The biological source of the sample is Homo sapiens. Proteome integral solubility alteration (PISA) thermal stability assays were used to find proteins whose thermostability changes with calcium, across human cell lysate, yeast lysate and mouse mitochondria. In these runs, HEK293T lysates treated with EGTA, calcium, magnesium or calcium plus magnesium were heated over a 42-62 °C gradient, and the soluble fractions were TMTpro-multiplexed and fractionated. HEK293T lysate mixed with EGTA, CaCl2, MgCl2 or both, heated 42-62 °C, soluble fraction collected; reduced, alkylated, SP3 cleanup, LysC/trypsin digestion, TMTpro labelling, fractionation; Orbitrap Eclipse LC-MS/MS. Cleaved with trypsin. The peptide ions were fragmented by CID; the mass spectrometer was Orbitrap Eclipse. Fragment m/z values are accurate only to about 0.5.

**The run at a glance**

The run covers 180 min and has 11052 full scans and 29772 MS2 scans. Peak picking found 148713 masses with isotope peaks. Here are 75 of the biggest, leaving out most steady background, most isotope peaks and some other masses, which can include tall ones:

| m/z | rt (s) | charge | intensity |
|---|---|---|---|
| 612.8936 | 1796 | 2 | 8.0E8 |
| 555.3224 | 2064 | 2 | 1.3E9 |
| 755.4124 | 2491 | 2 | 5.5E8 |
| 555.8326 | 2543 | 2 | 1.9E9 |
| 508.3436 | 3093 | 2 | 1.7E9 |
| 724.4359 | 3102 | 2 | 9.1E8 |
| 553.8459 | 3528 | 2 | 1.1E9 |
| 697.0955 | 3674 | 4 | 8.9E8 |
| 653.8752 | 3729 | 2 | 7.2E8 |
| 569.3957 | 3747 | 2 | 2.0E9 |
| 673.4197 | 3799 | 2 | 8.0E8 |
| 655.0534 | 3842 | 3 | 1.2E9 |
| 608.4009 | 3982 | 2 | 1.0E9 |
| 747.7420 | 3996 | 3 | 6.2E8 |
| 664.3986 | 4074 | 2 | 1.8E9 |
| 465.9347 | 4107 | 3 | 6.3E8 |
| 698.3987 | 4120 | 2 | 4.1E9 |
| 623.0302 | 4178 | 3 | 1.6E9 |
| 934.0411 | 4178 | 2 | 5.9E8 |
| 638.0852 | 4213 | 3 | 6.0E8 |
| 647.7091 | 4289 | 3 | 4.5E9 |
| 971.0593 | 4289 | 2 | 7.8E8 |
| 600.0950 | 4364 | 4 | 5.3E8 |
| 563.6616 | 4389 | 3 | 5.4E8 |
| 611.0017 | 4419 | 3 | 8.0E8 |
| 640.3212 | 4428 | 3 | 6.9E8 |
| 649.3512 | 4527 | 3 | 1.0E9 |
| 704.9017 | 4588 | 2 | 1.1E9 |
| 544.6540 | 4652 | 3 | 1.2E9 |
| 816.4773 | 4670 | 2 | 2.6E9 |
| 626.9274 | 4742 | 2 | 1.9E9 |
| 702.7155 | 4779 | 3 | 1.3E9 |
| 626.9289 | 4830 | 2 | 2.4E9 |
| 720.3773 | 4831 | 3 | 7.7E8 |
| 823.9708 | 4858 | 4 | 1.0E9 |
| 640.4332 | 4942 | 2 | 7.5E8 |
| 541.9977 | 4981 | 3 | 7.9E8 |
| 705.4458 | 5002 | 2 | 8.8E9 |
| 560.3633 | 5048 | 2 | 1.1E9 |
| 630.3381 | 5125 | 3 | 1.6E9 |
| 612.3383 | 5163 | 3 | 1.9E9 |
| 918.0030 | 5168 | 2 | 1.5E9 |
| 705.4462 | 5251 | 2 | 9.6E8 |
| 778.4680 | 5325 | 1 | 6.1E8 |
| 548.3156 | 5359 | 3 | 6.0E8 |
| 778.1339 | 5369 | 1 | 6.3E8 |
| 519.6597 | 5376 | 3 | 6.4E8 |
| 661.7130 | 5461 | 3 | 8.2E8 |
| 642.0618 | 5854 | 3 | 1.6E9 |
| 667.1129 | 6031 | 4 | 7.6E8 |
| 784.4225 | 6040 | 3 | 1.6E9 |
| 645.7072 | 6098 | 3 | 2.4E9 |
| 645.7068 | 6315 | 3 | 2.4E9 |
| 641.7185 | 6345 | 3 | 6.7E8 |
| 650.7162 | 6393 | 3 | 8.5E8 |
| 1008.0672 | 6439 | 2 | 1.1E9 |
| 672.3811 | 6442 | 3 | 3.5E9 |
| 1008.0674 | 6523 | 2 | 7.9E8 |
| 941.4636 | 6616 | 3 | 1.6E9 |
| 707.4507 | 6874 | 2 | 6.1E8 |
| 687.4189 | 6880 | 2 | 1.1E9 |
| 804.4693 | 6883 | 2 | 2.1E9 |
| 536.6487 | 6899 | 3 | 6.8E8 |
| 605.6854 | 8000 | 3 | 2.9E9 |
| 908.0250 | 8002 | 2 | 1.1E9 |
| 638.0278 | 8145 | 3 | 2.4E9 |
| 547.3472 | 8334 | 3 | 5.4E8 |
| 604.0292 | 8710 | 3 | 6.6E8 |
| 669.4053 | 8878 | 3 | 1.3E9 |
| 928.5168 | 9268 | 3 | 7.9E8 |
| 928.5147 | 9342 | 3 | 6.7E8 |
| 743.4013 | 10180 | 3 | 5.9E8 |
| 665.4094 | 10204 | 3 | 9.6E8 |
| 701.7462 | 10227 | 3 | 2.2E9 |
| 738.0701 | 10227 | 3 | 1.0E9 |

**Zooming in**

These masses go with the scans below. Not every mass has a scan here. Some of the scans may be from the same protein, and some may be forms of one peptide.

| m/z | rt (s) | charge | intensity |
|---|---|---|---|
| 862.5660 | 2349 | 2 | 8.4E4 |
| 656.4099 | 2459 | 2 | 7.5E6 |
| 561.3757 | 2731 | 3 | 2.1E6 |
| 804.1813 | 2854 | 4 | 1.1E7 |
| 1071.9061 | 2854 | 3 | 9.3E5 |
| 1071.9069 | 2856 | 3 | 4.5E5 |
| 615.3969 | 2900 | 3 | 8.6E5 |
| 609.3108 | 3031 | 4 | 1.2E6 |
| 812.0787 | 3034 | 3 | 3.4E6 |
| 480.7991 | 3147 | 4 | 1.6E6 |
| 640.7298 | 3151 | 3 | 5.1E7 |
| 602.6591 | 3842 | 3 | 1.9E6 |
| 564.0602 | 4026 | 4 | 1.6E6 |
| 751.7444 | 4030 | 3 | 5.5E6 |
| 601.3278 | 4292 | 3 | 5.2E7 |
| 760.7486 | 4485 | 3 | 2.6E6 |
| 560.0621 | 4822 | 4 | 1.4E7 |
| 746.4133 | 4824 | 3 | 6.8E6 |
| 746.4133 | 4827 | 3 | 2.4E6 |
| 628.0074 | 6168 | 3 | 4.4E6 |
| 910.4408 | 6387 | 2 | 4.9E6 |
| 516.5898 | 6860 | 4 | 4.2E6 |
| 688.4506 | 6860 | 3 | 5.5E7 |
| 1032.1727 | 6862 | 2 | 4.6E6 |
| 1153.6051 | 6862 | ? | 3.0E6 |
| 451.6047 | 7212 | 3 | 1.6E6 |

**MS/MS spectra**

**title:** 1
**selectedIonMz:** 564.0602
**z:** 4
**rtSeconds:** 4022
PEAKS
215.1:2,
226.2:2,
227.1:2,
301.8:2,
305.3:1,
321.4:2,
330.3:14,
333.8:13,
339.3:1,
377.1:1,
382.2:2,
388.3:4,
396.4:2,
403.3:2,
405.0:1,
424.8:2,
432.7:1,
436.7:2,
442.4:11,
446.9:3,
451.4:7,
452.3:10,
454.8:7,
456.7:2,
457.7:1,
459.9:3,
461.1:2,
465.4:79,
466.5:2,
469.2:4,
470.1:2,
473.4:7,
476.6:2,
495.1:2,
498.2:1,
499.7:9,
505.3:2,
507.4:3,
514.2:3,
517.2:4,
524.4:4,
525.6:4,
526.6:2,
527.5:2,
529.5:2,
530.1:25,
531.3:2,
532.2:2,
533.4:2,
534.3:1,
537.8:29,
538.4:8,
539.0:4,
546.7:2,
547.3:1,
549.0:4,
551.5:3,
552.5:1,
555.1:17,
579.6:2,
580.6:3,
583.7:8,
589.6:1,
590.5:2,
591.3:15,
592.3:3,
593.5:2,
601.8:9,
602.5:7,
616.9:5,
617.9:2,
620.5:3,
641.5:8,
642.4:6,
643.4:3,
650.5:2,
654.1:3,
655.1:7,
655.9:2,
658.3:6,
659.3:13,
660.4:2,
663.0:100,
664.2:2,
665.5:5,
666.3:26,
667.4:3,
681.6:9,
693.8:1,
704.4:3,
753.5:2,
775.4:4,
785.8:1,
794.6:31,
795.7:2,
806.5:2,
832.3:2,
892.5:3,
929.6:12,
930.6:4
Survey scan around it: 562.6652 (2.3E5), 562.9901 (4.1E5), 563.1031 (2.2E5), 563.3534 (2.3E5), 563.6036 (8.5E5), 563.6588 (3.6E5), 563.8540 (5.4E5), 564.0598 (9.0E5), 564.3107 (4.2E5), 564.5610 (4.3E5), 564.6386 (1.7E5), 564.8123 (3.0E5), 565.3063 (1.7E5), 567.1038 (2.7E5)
Peptide candidates: {"(tmtpro)-M(ox)VDPEK(tmtpro)PQLGMIDR": 0.99}
Protein: Poly [ADP-ribose] polymerase 1 (PARP1, P09874)
Marked peaks:
333.8  b3^2
452.3  b1
465.4  y8^2
530.1  y11^3
551.5  b2
552.5  b2 M+1
591.3  y5
592.3  y5 M+1
601.8  y13^3
663.0  b6^2
666.3  b3
667.4  b3 M+1
681.6  y9^2
704.4  y6
775.4  b8^2
794.6  y11^2
892.5  b5
929.6  y8
930.6  y8 M+1

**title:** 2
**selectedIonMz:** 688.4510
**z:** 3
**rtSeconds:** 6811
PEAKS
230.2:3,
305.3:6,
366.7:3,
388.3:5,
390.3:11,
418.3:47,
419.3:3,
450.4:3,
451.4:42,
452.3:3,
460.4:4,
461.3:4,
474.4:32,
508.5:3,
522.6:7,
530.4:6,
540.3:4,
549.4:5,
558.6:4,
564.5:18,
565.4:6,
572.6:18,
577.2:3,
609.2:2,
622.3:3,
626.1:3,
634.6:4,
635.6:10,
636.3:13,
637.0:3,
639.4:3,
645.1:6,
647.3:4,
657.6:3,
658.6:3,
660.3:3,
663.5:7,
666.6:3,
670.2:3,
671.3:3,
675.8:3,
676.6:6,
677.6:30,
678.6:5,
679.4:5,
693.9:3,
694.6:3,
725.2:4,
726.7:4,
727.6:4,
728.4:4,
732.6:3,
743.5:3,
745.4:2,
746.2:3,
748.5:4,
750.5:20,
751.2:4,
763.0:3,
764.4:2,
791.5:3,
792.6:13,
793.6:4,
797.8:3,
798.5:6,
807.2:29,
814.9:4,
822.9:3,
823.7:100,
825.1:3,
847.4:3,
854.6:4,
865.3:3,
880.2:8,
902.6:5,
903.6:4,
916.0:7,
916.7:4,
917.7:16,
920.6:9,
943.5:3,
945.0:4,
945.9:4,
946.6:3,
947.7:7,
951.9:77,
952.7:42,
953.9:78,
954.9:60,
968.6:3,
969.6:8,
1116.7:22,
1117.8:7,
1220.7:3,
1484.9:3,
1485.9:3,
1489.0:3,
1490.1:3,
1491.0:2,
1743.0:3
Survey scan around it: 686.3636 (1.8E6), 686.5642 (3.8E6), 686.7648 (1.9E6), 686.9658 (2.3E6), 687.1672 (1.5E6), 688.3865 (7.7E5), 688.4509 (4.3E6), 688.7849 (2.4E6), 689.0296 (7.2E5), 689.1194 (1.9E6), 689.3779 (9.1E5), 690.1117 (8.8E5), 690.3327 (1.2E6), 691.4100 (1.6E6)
Peptide candidates: {"(tmtpro)-LPK(tmtpro)PVQDLIK(tmtpro)": 0.99}
Protein: Poly [ADP-ribose] polymerase 1 (PARP1, P09874)
Marked peaks:
390.3  a1
418.3  b1
419.3  b1 M+1
451.4  y1
452.3  y1 M+1
474.4  b3^2
564.5  y2
565.4  y2 M+1
572.6  b5^2
636.3  b6^2
677.6  y3
678.6  y3 M+1
750.5  b8^2
792.6  y4
793.6  y4 M+1
807.2  b9^2
823.7  y9^2
902.6  y5-H2O
920.6  y5
947.7  b3
1116.7  y7
1117.8  y7 M+1

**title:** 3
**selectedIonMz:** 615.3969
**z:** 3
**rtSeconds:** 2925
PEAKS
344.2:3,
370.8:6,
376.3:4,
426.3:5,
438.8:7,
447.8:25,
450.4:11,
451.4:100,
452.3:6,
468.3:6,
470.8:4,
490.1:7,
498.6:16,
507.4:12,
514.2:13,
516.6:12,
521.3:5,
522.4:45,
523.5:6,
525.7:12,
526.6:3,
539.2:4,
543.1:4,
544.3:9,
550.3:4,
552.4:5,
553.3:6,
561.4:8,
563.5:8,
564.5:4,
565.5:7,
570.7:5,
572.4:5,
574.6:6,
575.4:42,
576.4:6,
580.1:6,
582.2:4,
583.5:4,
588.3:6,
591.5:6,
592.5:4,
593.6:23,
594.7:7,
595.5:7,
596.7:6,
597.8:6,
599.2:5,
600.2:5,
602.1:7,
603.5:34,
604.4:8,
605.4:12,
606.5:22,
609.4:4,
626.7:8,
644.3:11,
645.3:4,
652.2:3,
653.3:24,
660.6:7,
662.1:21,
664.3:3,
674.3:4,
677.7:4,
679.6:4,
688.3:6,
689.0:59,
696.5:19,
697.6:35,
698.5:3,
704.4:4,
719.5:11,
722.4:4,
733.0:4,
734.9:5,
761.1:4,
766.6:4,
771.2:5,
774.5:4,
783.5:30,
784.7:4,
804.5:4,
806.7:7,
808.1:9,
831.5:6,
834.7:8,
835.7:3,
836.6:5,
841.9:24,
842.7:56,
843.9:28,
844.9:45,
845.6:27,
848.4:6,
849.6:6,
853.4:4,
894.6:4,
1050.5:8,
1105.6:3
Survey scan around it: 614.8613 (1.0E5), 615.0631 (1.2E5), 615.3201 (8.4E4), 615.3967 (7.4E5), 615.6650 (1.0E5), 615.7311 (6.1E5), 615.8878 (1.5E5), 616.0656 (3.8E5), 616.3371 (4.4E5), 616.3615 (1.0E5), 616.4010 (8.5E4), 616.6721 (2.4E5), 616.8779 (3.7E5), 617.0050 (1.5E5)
Peptide candidates: {"(tmtpro)-ANITLSGK(tmtpro)K(tmtpro)": 0.98}
Protein: Uncharacterized protein C11orf98 (C11orf98, E9PRG8)
Marked peaks:
376.3  b1
451.4  y1
452.3  y1 M+1
514.2  y4^2
575.4  a3
603.5  b3
604.4  b3 M+1
697.6  b8^2
704.4  b4

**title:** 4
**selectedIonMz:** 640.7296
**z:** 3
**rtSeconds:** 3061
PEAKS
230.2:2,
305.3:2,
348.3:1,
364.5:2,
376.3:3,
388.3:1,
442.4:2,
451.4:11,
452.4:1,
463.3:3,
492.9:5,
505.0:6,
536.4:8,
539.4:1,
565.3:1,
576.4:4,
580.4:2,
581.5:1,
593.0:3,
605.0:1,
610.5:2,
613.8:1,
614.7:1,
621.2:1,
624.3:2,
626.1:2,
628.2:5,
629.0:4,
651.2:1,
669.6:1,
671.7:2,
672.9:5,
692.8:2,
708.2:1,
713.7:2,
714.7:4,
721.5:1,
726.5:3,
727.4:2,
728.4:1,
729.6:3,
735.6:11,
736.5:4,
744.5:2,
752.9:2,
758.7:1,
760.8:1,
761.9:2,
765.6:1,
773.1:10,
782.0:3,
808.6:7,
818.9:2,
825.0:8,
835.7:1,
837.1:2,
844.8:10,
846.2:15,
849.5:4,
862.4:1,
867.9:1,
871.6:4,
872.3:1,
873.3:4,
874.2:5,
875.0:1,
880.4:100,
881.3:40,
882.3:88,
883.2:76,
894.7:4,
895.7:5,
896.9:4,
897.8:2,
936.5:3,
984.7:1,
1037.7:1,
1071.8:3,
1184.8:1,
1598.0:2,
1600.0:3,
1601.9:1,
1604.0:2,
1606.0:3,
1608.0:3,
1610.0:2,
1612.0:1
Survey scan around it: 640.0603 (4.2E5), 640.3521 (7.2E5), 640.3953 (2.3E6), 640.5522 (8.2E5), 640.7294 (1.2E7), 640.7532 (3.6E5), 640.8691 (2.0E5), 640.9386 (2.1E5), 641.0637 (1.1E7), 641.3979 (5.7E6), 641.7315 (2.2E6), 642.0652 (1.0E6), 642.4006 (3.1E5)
Peptide candidates: {"(tmtpro)-ASLC(cam)ISTK(tmtpro)K(tmtpro)": 0.99}
Protein: Poly [ADP-ribose] polymerase 1 (PARP1, P09874)
Marked peaks:
376.3  b1
442.4  y2^2
451.4  y1
452.4  y1 M+1
463.3  b2
492.9  y3^2
536.4  y4^2
576.4  b3
593.0  y5^2
672.9  y6^2
726.5  b8-H2O^2
729.6  y7^2
735.6  b8^2
736.5  b4
773.1  y8^2
849.5  b5
936.5  b6
1071.8  y4
1184.8  y5

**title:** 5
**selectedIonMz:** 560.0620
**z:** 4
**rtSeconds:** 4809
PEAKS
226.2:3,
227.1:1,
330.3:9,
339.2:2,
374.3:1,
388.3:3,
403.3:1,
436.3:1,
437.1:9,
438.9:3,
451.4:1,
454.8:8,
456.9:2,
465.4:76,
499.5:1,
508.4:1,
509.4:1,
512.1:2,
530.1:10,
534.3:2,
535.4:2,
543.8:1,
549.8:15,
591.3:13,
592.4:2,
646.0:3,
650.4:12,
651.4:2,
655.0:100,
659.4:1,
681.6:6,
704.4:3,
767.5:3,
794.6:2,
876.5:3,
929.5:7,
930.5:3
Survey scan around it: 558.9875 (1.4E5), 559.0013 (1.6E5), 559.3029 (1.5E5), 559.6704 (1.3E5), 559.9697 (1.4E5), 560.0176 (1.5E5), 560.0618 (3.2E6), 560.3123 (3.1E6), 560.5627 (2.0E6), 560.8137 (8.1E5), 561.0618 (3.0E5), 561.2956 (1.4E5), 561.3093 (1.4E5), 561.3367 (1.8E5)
Compared with scan 1, the neutral mass is about 15.99 Da lighter. Shared peaks include scan 1's y5, y6, y8, y8^2, y9^2, y11^2 and y11^3. Moved by the same mass, divided by the ion's charge: that scan's b1 to 436.3, b2 to 535.4, b3 to 650.4, b5 to 876.5, b6^2 to 655.0.
Peptide candidates: {"(tmtpro)-MVDPEK(tmtpro)PQLGMIDR": 0.99}
Protein: Poly [ADP-ribose] polymerase 1 (PARP1, P09874)
Marked peaks:
403.3  y3
436.3  b1
454.8  y9^3
465.4  y8^2
530.1  y11^3
534.3  y4
535.4  b2
591.3  y5
592.4  y5 M+1
650.4  b3
651.4  b3 M+1
655.0  b6^2
681.6  y9^2
704.4  y6
767.5  b8^2
794.6  y11^2
876.5  b5
929.5  y8
930.5  y8 M+1

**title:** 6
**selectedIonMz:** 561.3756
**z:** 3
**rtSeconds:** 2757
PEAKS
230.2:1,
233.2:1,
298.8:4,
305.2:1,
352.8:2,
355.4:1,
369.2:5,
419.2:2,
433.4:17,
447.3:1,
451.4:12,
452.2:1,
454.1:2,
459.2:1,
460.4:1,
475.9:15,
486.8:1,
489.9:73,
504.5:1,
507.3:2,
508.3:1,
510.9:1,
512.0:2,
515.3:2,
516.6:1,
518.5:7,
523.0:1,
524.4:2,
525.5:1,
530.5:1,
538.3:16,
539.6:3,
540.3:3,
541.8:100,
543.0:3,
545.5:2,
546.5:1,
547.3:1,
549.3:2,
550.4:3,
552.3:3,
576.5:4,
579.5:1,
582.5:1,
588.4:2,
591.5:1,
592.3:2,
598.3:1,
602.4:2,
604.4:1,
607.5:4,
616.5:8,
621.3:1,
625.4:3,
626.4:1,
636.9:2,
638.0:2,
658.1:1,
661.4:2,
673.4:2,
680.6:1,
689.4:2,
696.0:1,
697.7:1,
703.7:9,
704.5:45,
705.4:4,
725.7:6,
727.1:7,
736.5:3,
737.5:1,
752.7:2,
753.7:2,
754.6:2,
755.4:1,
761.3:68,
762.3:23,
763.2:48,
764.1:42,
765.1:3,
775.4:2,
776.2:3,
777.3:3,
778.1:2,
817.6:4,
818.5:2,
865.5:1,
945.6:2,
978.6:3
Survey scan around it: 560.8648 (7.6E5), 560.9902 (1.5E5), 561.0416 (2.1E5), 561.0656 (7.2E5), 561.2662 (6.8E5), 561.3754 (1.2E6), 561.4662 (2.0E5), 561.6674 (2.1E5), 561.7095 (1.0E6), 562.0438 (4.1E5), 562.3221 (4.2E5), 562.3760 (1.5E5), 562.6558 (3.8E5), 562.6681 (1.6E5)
Peptide candidates: {"(tmtpro)-K(tmtpro)QLPGVK(tmtpro)": 0.99}
Protein: Poly [ADP-ribose] polymerase 1 (PARP1, P09874)
Marked peaks:
433.4  y1-H2O or b2^2
451.4  y1
452.2  y1 M+1
489.9  b3^2
538.3  b4^2
550.4  y2
607.5  y3
616.5  b6^2
704.5  y4
705.4  y4 M+1
817.6  y5
818.5  y5 M+1
978.6  b3

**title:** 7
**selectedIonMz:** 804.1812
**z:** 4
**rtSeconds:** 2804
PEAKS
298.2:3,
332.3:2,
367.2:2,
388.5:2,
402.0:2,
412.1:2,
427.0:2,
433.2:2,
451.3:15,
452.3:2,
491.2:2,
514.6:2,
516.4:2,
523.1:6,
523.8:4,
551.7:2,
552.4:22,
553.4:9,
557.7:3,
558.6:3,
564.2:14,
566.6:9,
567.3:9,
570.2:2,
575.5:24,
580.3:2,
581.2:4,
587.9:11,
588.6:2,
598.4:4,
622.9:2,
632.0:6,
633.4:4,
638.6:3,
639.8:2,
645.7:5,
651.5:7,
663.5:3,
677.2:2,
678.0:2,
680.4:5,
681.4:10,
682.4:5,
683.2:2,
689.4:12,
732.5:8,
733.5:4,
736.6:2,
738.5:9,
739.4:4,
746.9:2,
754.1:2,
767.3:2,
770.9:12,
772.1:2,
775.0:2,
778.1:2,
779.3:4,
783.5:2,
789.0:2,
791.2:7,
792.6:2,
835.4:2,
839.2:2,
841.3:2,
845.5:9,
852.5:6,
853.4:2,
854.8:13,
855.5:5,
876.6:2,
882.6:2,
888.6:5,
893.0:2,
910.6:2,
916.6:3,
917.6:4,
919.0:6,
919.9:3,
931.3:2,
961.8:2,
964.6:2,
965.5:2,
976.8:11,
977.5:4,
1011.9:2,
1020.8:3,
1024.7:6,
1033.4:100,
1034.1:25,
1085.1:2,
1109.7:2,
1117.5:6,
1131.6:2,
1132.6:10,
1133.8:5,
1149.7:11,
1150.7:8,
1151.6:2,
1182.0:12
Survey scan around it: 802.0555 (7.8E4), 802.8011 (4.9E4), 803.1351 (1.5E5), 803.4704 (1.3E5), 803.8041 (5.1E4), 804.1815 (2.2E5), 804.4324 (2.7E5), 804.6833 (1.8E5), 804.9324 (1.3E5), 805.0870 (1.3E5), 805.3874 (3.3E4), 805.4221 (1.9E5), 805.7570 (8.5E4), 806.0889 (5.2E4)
Peptide candidates: {"(tmtpro)-QAEVANQETK(tmtpro)EDLPAENGETK(tmtpro)": 0.99}
Protein: Non-histone chromosomal protein HMG-14 (HMGN1, P05114)
Marked peaks:
451.3  y1
452.3  y1 M+1
552.4  y2
553.4  y2 M+1
575.5  y8^2
587.9  b8^2
633.4  b3
663.5  y3-H2O
681.4  y3
682.4  y3 M+1
689.4  y10^2
732.5  b4
733.5  b4 M+1
738.5  y4
739.4  y4 M+1
845.5  b10-H2O^2
852.5  y5
853.4  y5 M+1
854.8  b10^2
917.6  b6
919.0  b11^2
976.8  b12^2
1020.8  y13^2
1033.4  b13^2
1132.6  y8-NH3
1149.7  y8
1150.7  y8 M+1
1182.0  b16^2

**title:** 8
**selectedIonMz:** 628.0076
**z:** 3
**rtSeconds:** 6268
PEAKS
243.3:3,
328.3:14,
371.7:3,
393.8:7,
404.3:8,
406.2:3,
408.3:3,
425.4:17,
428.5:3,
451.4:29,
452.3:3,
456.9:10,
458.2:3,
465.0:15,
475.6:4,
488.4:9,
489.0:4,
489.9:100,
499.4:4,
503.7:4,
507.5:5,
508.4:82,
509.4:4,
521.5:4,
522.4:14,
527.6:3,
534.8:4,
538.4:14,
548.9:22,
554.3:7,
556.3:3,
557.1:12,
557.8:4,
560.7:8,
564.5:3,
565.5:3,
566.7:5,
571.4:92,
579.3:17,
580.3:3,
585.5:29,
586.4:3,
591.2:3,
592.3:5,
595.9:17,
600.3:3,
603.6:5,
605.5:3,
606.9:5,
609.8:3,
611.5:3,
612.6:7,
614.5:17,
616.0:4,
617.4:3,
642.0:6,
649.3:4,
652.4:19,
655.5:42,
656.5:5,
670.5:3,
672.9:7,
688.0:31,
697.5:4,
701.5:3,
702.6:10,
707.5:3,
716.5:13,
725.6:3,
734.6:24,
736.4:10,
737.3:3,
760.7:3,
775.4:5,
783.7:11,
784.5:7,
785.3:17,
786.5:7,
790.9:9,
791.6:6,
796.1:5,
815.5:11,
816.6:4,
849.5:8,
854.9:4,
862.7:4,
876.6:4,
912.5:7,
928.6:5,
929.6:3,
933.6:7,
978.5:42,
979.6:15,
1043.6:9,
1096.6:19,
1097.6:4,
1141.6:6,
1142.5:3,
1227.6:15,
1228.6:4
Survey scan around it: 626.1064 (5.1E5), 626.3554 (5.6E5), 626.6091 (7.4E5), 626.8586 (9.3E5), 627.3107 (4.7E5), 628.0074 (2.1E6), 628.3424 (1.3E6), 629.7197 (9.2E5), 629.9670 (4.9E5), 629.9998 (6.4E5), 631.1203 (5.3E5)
Peptide candidates: {"IAPPEAPVTGYMFGK(tmtpro)": 0.99}
Protein: Poly [ADP-ribose] polymerase 1 (PARP1, P09874)
Marked peaks:
328.3  y3^2
451.4  y1
452.3  y1 M+1
508.4  y2
509.4  y2 M+1
548.9  b11^2
554.3  y7^2
579.3  b6
580.3  b6 M+1
614.5  b12^2
652.4  y9^2
655.5  y3
656.5  y3 M+1
688.0  b13^2 or y10^2
716.5  b14^2
775.4  b8
849.5  y13^2
933.6  b10
1096.6  b11
1097.6  b11 M+1
1227.6  b12
1228.6  b12 M+1

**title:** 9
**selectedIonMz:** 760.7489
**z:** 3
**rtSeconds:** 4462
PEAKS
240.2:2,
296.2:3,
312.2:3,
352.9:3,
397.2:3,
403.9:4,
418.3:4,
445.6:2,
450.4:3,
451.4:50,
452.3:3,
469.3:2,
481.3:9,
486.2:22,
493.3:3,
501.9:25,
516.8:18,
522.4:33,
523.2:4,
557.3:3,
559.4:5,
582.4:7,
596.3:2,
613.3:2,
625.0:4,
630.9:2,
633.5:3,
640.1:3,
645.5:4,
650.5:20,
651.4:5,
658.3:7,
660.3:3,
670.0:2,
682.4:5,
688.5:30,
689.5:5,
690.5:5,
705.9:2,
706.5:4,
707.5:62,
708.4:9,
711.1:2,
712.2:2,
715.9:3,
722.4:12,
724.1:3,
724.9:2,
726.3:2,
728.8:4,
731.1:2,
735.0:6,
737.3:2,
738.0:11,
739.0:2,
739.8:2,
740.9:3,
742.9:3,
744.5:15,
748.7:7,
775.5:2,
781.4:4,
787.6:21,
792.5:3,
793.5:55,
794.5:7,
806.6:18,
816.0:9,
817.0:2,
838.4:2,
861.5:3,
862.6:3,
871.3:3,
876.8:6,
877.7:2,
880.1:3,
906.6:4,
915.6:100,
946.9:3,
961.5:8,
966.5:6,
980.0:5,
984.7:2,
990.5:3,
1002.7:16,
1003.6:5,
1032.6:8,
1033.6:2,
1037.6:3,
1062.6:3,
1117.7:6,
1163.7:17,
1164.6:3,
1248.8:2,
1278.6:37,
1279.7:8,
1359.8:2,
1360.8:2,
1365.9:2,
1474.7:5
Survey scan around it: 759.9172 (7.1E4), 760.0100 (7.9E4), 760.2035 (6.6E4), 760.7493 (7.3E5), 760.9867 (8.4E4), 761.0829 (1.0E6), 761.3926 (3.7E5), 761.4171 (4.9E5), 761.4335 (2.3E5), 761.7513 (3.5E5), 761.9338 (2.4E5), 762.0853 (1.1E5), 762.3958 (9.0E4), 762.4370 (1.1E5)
Peptide candidates: {"(tmtpro)-GMGTAAPAAMDPVVGQAK(tmtpro)": 0.99}
Protein: Nonsense-mediated mRNA decay factor SMG9 (SMG9, Q9H0W8)
Marked peaks:
451.4  y1
452.3  y1 M+1
481.3  b8^2
493.3  b2
501.9  y7^2
516.8  b9^2
522.4  y2
523.2  y2 M+1
559.4  y8^2
582.4  b10^2
625.0  y9^2
650.5  y3
660.3  y10^2
688.5  b12^2
690.5  y4-NH3
707.5  y4
708.4  y4 M+1
722.4  b5
738.0  b13^2
744.5  y12^2
787.6  b14^2
793.5  b6
794.5  b6 M+1
806.6  y5
880.1  b16^2
915.6  b17^2
961.5  b8
1002.7  y7
1003.6  y7 M+1
1032.6  b9
1033.6  b9 M+1
1117.7  y8
1163.7  b10
1164.6  b10 M+1
1248.8  y9
1278.6  b11
1279.7  b11 M+1
1474.7  b13

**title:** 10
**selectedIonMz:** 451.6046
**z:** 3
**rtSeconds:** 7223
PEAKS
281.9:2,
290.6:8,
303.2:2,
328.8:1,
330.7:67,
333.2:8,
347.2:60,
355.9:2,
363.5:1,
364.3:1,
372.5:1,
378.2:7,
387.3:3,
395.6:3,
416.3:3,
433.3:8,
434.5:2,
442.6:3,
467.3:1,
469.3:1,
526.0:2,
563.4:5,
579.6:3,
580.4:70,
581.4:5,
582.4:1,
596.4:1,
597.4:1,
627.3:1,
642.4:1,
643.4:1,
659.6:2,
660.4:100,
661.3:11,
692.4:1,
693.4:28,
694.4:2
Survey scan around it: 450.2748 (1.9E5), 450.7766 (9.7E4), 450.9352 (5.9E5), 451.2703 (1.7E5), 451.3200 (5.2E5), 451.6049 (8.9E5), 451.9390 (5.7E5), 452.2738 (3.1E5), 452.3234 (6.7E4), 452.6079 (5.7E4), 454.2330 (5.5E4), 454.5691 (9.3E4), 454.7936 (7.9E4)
Peptide candidates: {"(tmtpro)-QFLPFLQR": 0.99}
Protein: Staphylococcal nuclease domain-containing protein 1 (SND1, Q7KZF4)
Marked peaks:
330.7  y5^2
347.2  b3^2
416.3  y3
433.3  b1
434.5  b1 M+1
526.0  b6^2
580.4  b2
581.4  b2 M+1
660.4  y5
661.3  y5 M+1
693.4  b3
694.4  b3 M+1

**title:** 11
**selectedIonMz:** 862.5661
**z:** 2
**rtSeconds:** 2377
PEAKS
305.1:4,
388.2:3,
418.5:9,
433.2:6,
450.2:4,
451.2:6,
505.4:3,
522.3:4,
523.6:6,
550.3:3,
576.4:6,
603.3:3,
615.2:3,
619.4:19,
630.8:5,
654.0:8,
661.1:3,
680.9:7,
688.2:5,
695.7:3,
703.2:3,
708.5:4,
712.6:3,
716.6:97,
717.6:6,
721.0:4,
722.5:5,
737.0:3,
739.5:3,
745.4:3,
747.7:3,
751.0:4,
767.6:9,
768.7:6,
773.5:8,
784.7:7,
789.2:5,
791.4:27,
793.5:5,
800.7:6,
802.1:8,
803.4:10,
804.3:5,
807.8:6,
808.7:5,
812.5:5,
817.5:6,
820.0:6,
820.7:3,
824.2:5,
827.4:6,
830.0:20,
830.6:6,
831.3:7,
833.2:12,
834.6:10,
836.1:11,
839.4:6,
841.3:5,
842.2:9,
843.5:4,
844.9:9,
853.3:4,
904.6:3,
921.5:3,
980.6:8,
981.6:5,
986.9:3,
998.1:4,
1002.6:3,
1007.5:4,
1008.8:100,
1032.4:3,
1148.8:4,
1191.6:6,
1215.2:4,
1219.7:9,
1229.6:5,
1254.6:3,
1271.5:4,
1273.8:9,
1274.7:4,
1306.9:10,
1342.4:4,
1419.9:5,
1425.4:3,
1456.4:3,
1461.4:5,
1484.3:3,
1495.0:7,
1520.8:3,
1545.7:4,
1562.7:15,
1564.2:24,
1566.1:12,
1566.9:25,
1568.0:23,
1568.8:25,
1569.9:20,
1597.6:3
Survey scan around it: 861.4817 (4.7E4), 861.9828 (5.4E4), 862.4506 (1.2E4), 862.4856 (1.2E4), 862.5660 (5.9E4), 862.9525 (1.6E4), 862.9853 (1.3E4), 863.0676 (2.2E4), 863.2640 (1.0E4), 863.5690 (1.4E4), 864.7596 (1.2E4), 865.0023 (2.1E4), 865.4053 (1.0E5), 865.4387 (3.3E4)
Peptide candidates: {"(tmtpro)-LSAK(tmtpro)PPAK(tmtpro)": 0.99}
Protein: Non-histone chromosomal protein HMG-14 (HMGN1, P05114)
Marked peaks:
418.5  b1
522.3  y2
576.4  b3
619.4  y3
654.0  y7^2
716.6  y4
717.6  y4 M+1
1008.8  b4
1148.8  y5
1219.7  y6
1273.8  b7
1274.7  b7 M+1
1306.9  y7

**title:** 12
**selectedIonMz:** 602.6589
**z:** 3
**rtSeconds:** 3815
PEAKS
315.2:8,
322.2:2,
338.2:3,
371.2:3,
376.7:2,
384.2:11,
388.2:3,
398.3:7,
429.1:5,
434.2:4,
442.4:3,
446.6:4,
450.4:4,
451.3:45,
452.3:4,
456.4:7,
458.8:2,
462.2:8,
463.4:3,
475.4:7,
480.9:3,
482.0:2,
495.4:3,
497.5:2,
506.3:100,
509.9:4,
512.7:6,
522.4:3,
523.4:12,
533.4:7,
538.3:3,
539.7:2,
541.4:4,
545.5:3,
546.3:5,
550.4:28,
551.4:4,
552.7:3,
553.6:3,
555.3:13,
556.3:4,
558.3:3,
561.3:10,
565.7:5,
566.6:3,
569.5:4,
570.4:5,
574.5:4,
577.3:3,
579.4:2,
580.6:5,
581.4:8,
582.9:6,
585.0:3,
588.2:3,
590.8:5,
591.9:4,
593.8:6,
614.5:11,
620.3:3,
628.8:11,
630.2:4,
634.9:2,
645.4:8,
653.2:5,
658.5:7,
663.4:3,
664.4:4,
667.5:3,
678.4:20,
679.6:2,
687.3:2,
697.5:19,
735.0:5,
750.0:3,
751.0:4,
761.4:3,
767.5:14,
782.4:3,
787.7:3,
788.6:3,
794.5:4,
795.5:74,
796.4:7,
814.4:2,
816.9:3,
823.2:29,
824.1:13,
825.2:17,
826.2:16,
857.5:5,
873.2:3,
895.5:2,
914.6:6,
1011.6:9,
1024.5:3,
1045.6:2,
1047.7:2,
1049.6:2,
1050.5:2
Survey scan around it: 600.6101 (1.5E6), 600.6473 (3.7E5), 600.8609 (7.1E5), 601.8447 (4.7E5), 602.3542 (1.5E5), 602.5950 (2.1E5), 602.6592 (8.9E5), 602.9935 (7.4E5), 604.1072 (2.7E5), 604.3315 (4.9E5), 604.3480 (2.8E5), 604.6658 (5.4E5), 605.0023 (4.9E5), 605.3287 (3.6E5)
Peptide candidates: {"(tmtpro)-W(kyn)YHPGC(cam)FVK(tmtpro)": 0.90}
Protein: Poly [ADP-ribose] polymerase 1 (PARP1, P09874)
Marked peaks:
451.3  y1
452.3  y1 M+1
495.4  b1
506.3  y6^2
550.4  y2
551.4  y2 M+1
555.3  b6^2
628.8  b7^2
678.4  b8^2
697.5  y3
767.5  a3
795.5  b3
796.4  b3 M+1
857.5  y4
914.6  y5
1011.6  y6

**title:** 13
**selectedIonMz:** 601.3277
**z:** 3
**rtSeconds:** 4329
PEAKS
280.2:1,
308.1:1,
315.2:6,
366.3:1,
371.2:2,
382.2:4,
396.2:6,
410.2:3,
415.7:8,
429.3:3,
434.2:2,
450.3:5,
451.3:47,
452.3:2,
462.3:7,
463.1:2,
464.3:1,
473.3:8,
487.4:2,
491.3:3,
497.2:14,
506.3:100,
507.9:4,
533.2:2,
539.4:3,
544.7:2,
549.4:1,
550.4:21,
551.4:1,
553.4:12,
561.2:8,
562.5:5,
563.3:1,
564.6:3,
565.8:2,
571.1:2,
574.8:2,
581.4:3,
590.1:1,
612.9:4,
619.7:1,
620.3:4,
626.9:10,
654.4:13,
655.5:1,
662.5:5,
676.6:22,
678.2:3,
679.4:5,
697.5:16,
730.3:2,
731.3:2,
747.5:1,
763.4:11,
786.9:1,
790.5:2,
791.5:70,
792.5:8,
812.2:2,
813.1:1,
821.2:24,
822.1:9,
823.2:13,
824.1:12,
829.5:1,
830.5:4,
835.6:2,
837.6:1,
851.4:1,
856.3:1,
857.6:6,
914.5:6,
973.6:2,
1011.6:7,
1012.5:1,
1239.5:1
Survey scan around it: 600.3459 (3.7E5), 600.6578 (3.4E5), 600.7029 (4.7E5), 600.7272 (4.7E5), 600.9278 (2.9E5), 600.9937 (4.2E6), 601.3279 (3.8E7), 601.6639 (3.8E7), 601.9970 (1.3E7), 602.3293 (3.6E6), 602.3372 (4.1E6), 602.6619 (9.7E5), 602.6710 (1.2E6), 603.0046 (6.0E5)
Relative to scan 12, the neutral mass is about 3.99 Da lighter. Shared peaks include that scan's y1, y2, y3, y4, y5, y6 and y6^2. Moved by the same mass, divided by the ion's charge: that scan's b1 to 491.3, b3 to 791.5, b6^2 to 553.4, b7^2 to 626.9, b8^2 to 676.6.
Peptide candidates: {"(tmtpro)-WYHPGC(cam)FVK(tmtpro)": 0.99}
Protein: Poly [ADP-ribose] polymerase 1 (PARP1, P09874)
Marked peaks:
396.2  b3^2
429.3  y4^2
451.3  y1
452.3  y1 M+1
473.3  b5^2
491.3  b1
506.3  y6^2
550.4  y2
551.4  y2 M+1
553.4  b6^2
626.9  b7^2
654.4  b2
655.5  b2 M+1
676.6  b8^2
679.4  y3-H2O
697.5  y3
763.4  a3
791.5  b3
792.5  b3 M+1
857.6  y4
914.5  y5
1011.6  y6
1012.5  y6 M+1

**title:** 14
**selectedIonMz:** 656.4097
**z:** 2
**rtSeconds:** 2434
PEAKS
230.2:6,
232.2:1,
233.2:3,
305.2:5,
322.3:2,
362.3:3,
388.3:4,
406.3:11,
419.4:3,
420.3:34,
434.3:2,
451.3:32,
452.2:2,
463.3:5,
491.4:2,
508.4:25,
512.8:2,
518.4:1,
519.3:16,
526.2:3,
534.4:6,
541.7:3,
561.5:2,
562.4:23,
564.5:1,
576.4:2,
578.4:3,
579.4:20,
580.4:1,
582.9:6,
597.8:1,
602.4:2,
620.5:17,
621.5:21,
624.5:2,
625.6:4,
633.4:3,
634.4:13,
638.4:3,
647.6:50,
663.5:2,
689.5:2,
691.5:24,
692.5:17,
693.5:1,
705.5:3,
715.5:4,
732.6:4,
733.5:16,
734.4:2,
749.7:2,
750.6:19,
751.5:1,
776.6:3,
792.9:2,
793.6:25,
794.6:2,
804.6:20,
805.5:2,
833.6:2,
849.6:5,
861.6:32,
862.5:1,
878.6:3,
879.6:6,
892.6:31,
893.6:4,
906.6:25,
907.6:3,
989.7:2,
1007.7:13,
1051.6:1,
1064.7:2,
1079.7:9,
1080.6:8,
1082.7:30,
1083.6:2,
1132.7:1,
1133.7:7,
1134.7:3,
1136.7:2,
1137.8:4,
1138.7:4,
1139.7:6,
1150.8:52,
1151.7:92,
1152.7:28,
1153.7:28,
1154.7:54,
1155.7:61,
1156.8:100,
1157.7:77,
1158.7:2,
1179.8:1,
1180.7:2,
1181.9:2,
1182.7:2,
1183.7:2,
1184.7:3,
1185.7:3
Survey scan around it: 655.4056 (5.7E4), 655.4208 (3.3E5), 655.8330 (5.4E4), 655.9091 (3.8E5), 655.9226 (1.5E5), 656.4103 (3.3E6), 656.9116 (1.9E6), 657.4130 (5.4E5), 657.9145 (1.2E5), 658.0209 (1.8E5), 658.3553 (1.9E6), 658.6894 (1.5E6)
Peptide candidates: {"(tmtpro)-TGVELGK(tmtpro)": 0.85}
Marked peaks:
406.3  b1
451.3  y1
452.2  y1 M+1
463.3  b2
508.4  y2
534.4  a3
562.4  b3
621.5  y3
647.6  precursor-H2O^2
691.5  b4
732.6  y4-H2O
733.5  y4-NH3
734.4  y4-NH3 M+1
750.6  y4
751.5  y4 M+1
776.6  a5
804.6  b5
805.5  b5 M+1
833.6  a6
849.6  y5
861.6  b6
862.5  b6 M+1
906.6  y6
907.6  y6 M+1

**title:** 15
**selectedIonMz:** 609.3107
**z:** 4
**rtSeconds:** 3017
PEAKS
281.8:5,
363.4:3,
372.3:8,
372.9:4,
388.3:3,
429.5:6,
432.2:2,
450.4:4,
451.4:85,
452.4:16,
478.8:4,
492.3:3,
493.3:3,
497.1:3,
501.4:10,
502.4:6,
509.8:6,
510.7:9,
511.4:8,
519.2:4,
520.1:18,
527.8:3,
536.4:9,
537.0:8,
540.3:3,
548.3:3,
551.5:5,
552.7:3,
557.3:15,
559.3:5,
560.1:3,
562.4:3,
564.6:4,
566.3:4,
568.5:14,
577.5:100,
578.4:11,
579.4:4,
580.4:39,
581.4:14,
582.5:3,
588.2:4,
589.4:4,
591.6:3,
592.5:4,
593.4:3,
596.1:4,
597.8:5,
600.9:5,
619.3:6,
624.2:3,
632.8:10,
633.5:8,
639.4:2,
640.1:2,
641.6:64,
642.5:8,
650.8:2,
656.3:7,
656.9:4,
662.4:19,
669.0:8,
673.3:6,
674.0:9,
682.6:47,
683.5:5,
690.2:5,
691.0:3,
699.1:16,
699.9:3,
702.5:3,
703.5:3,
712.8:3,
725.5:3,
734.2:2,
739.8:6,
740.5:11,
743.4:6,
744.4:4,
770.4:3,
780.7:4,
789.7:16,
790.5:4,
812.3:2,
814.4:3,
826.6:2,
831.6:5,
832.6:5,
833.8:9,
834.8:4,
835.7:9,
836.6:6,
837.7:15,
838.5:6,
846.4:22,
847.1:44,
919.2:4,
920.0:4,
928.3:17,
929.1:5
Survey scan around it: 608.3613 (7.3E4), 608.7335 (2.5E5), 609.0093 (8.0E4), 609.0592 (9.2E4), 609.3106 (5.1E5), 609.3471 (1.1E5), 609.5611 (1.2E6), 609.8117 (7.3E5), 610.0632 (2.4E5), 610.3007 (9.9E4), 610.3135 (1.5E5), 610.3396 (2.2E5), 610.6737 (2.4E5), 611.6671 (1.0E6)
Peptide candidates: {"GGSDDSSK(tmtpro)DPIDVNYEK(tmtpro)": 0.99}
Protein: Poly [ADP-ribose] polymerase 1 (PARP1, P09874)
Marked peaks:
372.3  y3^2
432.2  b5
451.4  y1
452.4  y1 M+1
510.7  b8-H2O^2
519.2  b6
520.1  b8^2
536.4  y6^2
568.5  b9-H2O^2
577.5  b9^2
580.4  y2
581.4  y2 M+1
641.6  y8^2
682.6  b11^2
699.1  y9^2
743.4  y3
744.4  y3 M+1
789.7  b13^2
837.7  b14-H2O^2
846.4  b14^2
928.3  b15^2

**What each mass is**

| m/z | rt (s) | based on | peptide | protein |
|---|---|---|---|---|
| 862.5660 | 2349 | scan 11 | (tmtpro)-LSAK(tmtpro)PPAK(tmtpro) | HMGN1 |
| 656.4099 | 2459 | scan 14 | (tmtpro)-TGVELGK(tmtpro) | - |
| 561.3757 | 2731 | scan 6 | (tmtpro)-K(tmtpro)QLPGVK(tmtpro) | PARP1 |
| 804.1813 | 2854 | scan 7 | (tmtpro)-QAEVANQETK(tmtpro)EDLPAENGETK(tmtpro) | HMGN1 |
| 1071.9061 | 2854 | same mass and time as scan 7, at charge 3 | (tmtpro)-QAEVANQETK(tmtpro)EDLPAENGETK(tmtpro) | HMGN1 |
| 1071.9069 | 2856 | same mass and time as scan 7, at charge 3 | (tmtpro)-QAEVANQETK(tmtpro)EDLPAENGETK(tmtpro) | HMGN1 |
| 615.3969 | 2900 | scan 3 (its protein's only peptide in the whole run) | (tmtpro)-ANITLSGK(tmtpro)K(tmtpro) | C11orf98 (rests on one peptide) |
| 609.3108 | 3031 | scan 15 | GGSDDSSK(tmtpro)DPIDVNYEK(tmtpro) | PARP1 |
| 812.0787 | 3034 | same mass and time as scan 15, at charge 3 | GGSDDSSK(tmtpro)DPIDVNYEK(tmtpro) | PARP1 |
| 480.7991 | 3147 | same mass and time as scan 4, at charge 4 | (tmtpro)-ASLC(cam)ISTK(tmtpro)K(tmtpro) | PARP1 |
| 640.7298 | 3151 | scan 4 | (tmtpro)-ASLC(cam)ISTK(tmtpro)K(tmtpro) | PARP1 |
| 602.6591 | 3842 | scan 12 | (tmtpro)-W(kyn)YHPGC(cam)FVK(tmtpro) | PARP1 |
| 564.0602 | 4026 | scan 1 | (tmtpro)-M(ox)VDPEK(tmtpro)PQLGMIDR | PARP1 |
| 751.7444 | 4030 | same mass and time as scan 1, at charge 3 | (tmtpro)-M(ox)VDPEK(tmtpro)PQLGMIDR | PARP1 |
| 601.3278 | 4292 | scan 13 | (tmtpro)-WYHPGC(cam)FVK(tmtpro) | PARP1 |
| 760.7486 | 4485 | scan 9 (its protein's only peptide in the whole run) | (tmtpro)-GMGTAAPAAMDPVVGQAK(tmtpro) | SMG9 (rests on one peptide) |
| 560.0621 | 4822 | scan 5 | (tmtpro)-MVDPEK(tmtpro)PQLGMIDR | PARP1 |
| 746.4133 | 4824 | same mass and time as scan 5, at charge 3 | (tmtpro)-MVDPEK(tmtpro)PQLGMIDR | PARP1 |
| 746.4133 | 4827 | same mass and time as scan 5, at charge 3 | (tmtpro)-MVDPEK(tmtpro)PQLGMIDR | PARP1 |
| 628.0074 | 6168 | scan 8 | IAPPEAPVTGYMFGK(tmtpro) | PARP1 |
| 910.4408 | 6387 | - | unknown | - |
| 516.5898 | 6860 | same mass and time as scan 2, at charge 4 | (tmtpro)-LPK(tmtpro)PVQDLIK(tmtpro) | PARP1 |
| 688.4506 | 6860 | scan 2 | (tmtpro)-LPK(tmtpro)PVQDLIK(tmtpro) | PARP1 |
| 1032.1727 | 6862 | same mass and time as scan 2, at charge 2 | (tmtpro)-LPK(tmtpro)PVQDLIK(tmtpro) | PARP1 |
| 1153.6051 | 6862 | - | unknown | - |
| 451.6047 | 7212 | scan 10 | (tmtpro)-QFLPFLQR | SND1 |

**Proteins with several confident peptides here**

- Scans 1, 2, 4, 5, 6, 8, 12, 13 and 15: 7 peptides of Poly [ADP-ribose] polymerase 1 (PARP1, P09874). These scans cover residues 143-165, 197-203, 426-434, 665-674, 780-796 and 879-893 of its 1014 residues.
- Scans 7 and 11: 2 peptides of Non-histone chromosomal protein HMG-14 (HMGN1, P05114). These scans cover residues 24-31 and 62-82 of its 100 residues.